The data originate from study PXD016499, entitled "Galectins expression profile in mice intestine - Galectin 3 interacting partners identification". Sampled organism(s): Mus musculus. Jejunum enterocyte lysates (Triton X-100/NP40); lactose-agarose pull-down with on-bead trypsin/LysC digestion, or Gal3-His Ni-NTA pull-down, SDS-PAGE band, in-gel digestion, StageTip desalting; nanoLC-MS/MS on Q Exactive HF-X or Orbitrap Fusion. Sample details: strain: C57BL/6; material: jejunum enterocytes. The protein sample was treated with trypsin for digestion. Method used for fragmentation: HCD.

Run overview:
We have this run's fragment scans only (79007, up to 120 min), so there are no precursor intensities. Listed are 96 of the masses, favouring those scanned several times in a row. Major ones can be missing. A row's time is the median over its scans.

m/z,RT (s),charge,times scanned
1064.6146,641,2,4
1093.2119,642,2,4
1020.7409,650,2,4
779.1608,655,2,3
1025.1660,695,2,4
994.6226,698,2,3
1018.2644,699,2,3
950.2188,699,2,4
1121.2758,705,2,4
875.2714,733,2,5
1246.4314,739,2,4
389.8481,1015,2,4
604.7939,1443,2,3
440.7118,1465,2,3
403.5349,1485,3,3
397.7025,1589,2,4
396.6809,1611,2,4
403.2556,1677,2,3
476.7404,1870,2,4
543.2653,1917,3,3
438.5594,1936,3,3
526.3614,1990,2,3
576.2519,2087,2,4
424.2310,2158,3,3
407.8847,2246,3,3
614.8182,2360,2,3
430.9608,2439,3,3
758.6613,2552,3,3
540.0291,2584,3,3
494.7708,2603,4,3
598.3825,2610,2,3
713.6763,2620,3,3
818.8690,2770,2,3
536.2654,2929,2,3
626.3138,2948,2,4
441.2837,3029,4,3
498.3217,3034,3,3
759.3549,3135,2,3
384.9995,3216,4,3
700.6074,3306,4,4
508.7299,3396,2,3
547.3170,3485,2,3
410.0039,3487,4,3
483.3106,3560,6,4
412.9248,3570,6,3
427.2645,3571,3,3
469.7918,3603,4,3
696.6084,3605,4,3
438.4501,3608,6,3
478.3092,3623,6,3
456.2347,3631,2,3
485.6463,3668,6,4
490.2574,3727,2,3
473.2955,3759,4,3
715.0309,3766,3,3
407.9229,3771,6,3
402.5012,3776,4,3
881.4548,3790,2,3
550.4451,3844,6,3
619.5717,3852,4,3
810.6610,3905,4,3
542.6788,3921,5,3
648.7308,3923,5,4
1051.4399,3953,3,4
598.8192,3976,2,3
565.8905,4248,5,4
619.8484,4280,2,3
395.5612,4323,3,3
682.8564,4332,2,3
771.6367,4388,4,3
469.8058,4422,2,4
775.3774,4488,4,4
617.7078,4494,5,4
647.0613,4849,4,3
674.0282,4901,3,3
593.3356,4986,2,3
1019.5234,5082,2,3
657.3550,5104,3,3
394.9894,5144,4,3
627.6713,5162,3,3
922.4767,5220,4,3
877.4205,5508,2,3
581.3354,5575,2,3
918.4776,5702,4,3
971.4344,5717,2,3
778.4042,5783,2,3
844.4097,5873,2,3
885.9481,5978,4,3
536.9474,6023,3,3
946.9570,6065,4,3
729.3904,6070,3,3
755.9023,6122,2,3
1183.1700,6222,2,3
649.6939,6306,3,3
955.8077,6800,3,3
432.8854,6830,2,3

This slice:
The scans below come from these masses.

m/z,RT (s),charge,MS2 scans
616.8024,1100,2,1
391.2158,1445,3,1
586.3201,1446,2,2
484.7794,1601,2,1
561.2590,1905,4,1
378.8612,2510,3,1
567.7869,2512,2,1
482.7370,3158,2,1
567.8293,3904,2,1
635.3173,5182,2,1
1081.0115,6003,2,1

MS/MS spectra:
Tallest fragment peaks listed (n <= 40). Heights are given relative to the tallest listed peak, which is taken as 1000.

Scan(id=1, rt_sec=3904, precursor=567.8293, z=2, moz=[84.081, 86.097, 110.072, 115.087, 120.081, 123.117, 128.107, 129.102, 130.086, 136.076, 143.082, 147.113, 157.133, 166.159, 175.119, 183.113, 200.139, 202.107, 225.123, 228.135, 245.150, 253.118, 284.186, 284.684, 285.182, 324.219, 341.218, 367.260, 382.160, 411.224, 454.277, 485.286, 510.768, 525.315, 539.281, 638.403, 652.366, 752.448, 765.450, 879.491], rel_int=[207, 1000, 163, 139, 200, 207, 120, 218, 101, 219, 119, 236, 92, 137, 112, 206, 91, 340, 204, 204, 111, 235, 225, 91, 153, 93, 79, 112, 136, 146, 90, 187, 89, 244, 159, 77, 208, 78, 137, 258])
Possible peptides:
1) AAINLIQYTK (confidence 0.99)
What each peak is:
147.11	y(1)
411.22	y(3)
539.28	y(4)
652.37	y(5)
765.45	y(6)
879.49	y(7)
143.08	b(2)
129.10	y(1)-H2O
130.09	y(1)-NH3
115.09	a(2)
341.22	internal-INL
84.08	imm. K-NH3
86.10	imm. L/I
136.08	imm. Y

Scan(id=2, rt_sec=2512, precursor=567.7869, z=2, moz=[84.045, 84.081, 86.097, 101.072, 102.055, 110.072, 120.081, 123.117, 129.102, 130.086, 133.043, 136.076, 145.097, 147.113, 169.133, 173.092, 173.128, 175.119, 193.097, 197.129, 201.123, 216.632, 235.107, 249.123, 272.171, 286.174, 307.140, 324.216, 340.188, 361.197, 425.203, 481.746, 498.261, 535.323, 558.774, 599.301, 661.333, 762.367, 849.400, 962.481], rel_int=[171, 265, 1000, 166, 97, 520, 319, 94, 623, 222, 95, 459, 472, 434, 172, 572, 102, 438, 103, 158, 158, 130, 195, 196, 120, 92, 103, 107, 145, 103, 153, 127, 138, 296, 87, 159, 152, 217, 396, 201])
Possible peptides:
1) TALSYTHWR (confidence 0.99)
What each peak is:
175.12	y(1)
361.20	y(2)
498.26	y(3)
599.30	y(4)
762.37	y(5)
849.40	y(6)
425.20	y(6)++
962.48	y(7)
481.75	y(7)++
173.09	b(2)
286.17	b(3)
145.10	a(2)
558.77	parent-H2O++
173.13	internal-LS-CO
201.12	internal-LS
86.10	imm. L/I
110.07	imm. H
136.08	imm. Y

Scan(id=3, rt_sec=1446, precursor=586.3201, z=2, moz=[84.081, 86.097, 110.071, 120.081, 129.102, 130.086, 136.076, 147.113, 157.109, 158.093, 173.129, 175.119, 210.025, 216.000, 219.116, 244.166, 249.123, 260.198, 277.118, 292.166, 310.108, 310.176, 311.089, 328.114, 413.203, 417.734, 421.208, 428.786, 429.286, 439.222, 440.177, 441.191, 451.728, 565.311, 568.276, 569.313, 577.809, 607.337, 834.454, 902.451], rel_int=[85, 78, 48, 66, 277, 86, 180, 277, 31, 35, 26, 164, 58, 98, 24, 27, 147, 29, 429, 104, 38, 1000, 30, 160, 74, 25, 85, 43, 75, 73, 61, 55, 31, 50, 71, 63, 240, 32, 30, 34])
Possible peptides:
1) RIHAEGLGYR (confidence 0.90)
What each peak is:
175.12	y(1)
565.31	y(5)
902.45	y(8)
451.73	y(8)++
607.34	b(5)
834.45	b(8)
417.73	b(8)++
157.11	y(1)-H2O
158.09	y(1)-NH3
577.81	parent-NH3++
86.10	imm. L/I
110.07	imm. H
136.08	imm. Y

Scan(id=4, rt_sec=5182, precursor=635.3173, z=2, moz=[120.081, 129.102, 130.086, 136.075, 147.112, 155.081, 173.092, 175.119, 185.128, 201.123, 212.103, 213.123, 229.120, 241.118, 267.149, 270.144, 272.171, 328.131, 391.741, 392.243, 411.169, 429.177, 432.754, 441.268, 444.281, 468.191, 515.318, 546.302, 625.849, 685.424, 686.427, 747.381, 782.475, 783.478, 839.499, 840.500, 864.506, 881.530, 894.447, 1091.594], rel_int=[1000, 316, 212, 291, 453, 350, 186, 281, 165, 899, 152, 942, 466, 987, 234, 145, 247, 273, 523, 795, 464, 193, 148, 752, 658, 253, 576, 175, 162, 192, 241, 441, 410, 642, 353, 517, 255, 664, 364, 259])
Possible peptides:
1) DLFFC[+57.0215]QALQK (confidence 0.90)
What each peak is:
147.11	y(1)
747.38	y(6)
894.45	y(7)
229.12	b(2)
129.10	y(1)-H2O
130.09	y(1)-NH3
201.12	a(2)
120.08	imm. F

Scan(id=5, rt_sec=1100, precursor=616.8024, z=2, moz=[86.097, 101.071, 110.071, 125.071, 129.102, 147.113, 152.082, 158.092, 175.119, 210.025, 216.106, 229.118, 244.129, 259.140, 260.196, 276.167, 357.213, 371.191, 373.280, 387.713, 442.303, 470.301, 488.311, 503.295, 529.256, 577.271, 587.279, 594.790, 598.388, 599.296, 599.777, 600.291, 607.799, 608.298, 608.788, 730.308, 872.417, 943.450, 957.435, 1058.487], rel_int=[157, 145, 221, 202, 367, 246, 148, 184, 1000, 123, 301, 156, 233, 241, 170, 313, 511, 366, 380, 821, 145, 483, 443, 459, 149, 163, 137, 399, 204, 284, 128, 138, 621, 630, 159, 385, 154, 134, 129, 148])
Possible peptides:
1) GTNADRDNLTR (confidence 0.90)
What each peak is:
175.12	y(1)
276.17	y(2)
503.30	y(4)
387.71	y(6)++
730.31	b(7)
957.44	b(9)
1058.49	b(10)
158.09	y(1)-NH3
259.14	y(2)-NH3
872.42	y(7)-NH3
943.45	y(8)-NH3
529.26	y(9)-NH3++
607.80	parent-H2O++
608.30	parent-NH3++
86.10	imm. L/I

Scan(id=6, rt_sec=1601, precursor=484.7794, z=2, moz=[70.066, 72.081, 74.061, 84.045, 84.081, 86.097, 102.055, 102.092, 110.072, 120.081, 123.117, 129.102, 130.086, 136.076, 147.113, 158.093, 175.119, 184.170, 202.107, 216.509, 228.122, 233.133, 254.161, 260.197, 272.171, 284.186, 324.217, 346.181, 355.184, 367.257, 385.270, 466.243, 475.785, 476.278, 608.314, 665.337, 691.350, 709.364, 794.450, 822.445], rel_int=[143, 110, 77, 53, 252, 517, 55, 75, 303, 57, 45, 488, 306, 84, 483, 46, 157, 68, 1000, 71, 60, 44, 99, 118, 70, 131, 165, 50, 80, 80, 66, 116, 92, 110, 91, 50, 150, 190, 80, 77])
Possible peptides:
1) PRPDAATIK (confidence 0.99)
What each peak is:
147.11	y(1)
260.20	y(2)
254.16	b(2)
466.24	b(4)
608.31	b(6)
709.36	b(7)
355.18	b(7)++
822.45	b(8)
129.10	y(1)-H2O
130.09	y(1)-NH3
691.35	b(7)-H2O
346.18	b(7)-H2O++
794.45	a(8)
70.07	imm. P
74.06	imm. T
84.08	imm. K-NH3
86.10	imm. L/I

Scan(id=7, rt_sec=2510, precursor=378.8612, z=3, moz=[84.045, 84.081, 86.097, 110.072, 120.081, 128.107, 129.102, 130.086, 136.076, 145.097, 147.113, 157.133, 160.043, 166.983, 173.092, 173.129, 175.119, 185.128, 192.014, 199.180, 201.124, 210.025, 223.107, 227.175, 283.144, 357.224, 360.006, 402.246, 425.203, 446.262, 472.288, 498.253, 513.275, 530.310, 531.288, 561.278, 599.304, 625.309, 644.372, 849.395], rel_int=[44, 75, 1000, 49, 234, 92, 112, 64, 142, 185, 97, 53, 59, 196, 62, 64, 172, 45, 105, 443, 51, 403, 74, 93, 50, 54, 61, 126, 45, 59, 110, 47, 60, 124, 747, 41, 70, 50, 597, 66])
Same neutral mass as scan 2, in a different charge state and at about the same time. Recurring here: scan 2's b(2), y(1), y(3), y(4), y(6) and y(6)++.
Possible peptides:
1) TALSYTHWR (confidence 0.99)
What each peak is:
175.12	y(1)
498.25	y(3)
599.30	y(4)
849.40	y(6)
425.20	y(6)++
173.09	b(2)
145.10	a(2)
86.10	imm. L/I
110.07	imm. H
136.08	imm. Y

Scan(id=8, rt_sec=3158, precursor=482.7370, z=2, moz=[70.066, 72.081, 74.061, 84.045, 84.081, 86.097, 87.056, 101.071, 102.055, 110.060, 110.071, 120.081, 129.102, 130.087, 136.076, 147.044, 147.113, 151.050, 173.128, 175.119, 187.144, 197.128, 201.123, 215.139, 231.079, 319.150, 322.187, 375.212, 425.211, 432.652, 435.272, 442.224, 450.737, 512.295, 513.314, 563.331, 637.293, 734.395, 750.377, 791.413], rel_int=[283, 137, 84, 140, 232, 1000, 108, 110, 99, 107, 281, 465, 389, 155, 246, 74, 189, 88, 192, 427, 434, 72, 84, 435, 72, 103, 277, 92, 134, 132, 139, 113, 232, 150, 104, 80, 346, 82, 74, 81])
Possible peptides:
1) [+26.0157]-M[+15.9949]GGNQLFR (confidence 0.90)
What each peak is:
175.12	y(1)
322.19	y(2)
435.27	y(3)
563.33	y(4)
734.40	y(6)
791.41	y(7)
231.08	b(2)
450.74	parent-CH4SO++
84.05	imm. Q-NH3
86.10	imm. L/I
87.06	imm. N
101.07	imm. Q
120.08	imm. F

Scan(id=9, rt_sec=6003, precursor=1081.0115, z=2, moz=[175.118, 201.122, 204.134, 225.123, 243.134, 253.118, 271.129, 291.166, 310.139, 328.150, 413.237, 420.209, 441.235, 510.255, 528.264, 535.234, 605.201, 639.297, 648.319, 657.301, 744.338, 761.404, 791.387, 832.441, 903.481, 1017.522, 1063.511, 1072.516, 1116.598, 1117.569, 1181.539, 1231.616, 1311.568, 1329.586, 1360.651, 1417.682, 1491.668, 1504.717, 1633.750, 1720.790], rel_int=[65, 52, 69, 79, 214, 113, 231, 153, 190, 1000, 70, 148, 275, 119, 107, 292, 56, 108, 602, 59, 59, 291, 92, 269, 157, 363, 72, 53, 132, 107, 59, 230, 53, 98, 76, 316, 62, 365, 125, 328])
Possible peptides:
1) [+42.0106]-DLGLSESGEDVNAAILDESGK (confidence 0.75)
What each peak is:
204.13	y(2)
291.17	y(3)
420.21	y(4)
535.23	y(5)
648.32	y(6)
761.40	y(7)
832.44	y(8)
903.48	y(9)
1017.52	y(10)
1116.60	y(11)
1231.62	y(12)
1360.65	y(13)
1417.68	y(14)
1504.72	y(15)
1633.75	y(16)
1720.79	y(17)
271.13	b(2)
328.15	b(3)
441.24	b(4)
528.26	b(5)
744.34	b(7)
1329.59	b(13)
253.12	b(2)-H2O
310.14	b(3)-H2O
510.26	b(5)-H2O
639.30	b(6)-H2O
1311.57	b(13)-H2O
243.13	a(2)
413.24	a(4)
201.12	internal-LS

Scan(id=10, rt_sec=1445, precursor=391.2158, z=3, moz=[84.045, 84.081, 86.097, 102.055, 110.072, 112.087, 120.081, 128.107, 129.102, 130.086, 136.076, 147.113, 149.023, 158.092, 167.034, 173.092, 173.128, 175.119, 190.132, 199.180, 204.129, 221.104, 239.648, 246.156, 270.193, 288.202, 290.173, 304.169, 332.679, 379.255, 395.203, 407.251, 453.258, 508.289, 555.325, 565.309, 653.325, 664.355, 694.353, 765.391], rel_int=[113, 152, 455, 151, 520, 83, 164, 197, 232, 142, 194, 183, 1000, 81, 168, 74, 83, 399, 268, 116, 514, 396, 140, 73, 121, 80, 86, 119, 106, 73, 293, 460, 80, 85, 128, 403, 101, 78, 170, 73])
Possible peptides:
1) RIHAEGLGYR (confidence 0.99)
What each peak is:
175.12	y(1)
395.20	y(3)
508.29	y(4)
565.31	y(5)
694.35	y(6)
765.39	y(7)
270.19	b(2)
407.25	b(3)
204.13	b(3)++
239.65	b(4)++
304.17	b(5)++
664.36	b(6)
332.68	b(6)++
158.09	y(1)-NH3
379.26	a(3)
84.05	imm. E-H2O
86.10	imm. L/I
102.06	imm. E
110.07	imm. H
112.09	imm. R-NH3
136.08	imm. Y

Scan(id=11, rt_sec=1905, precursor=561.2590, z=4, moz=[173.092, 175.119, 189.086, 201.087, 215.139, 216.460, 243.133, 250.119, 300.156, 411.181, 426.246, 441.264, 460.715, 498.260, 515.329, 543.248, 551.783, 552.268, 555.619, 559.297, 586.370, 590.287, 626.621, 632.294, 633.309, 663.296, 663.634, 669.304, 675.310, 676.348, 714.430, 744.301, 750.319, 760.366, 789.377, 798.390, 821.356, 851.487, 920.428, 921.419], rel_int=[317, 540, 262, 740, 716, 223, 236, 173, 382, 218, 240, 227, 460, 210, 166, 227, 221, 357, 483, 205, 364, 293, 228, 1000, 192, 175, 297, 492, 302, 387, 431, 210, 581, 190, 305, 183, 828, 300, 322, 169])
Possible peptides:
1) [+57.0215]-LESEMEDAYHEHQANLLR (confidence 0.20)
2) LE[+57.0215]SEMEDAYHEHQANLLR (confidence 0.20)
3) LESEM[+57.0215]EDAYHEHQANLLR (confidence 0.15)
4) LESE[+57.0215]MEDAYHEHQANLLR (confidence 0.10)
What each peak is, assuming the first:
175.12	y(1)
515.33	y(4)
586.37	y(5)
714.43	y(6)
851.49	y(7)
426.25	y(7)++
559.30	y(9)++
676.35	y(11)++
798.39	y(13)++
300.16	b(2)
789.38	y(13)-H2O++

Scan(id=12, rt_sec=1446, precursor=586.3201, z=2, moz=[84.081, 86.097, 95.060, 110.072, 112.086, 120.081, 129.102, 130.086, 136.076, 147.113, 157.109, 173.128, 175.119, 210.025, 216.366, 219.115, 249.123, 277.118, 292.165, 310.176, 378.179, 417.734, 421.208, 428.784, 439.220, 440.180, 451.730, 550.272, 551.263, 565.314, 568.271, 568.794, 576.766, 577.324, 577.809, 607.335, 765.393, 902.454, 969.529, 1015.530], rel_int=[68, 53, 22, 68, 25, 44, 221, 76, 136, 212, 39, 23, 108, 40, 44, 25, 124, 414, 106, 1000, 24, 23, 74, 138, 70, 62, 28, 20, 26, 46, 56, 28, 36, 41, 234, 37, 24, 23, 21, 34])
The same precursor as scan 3 and at about the same time. The peaks in common include that scan's b(5), b(8)++, y(1), y(5), y(8) and y(8)++.
Possible peptides:
1) RIHAEGLGYR (confidence 0.99)
What each peak is:
175.12	y(1)
565.31	y(5)
765.39	y(7)
902.45	y(8)
451.73	y(8)++
1015.53	y(9)
607.34	b(5)
417.73	b(8)++
157.11	y(1)-H2O
378.18	y(3)-NH3
577.32	parent-H2O++
577.81	parent-NH3++
86.10	imm. L/I
110.07	imm. H
112.09	imm. R-NH3
136.08	imm. Y

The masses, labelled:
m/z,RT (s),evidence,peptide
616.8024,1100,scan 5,GTNADRDNLTR
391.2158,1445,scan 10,RIHAEGLGYR
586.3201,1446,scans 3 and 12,RIHAEGLGYR
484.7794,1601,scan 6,PRPDAATIK
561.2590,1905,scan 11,[+57.0215]-LESEMEDAYHEHQANLLR (only a guess)
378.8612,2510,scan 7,TALSYTHWR
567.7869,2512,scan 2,TALSYTHWR
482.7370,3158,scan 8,[+26.0157]-M[+15.9949]GGNQLFR
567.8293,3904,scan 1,AAINLIQYTK
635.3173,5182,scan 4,DLFFC[+57.0215]QALQK
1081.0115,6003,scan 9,[+42.0106]-DLGLSESGEDVNAAILDESGK (uncertain)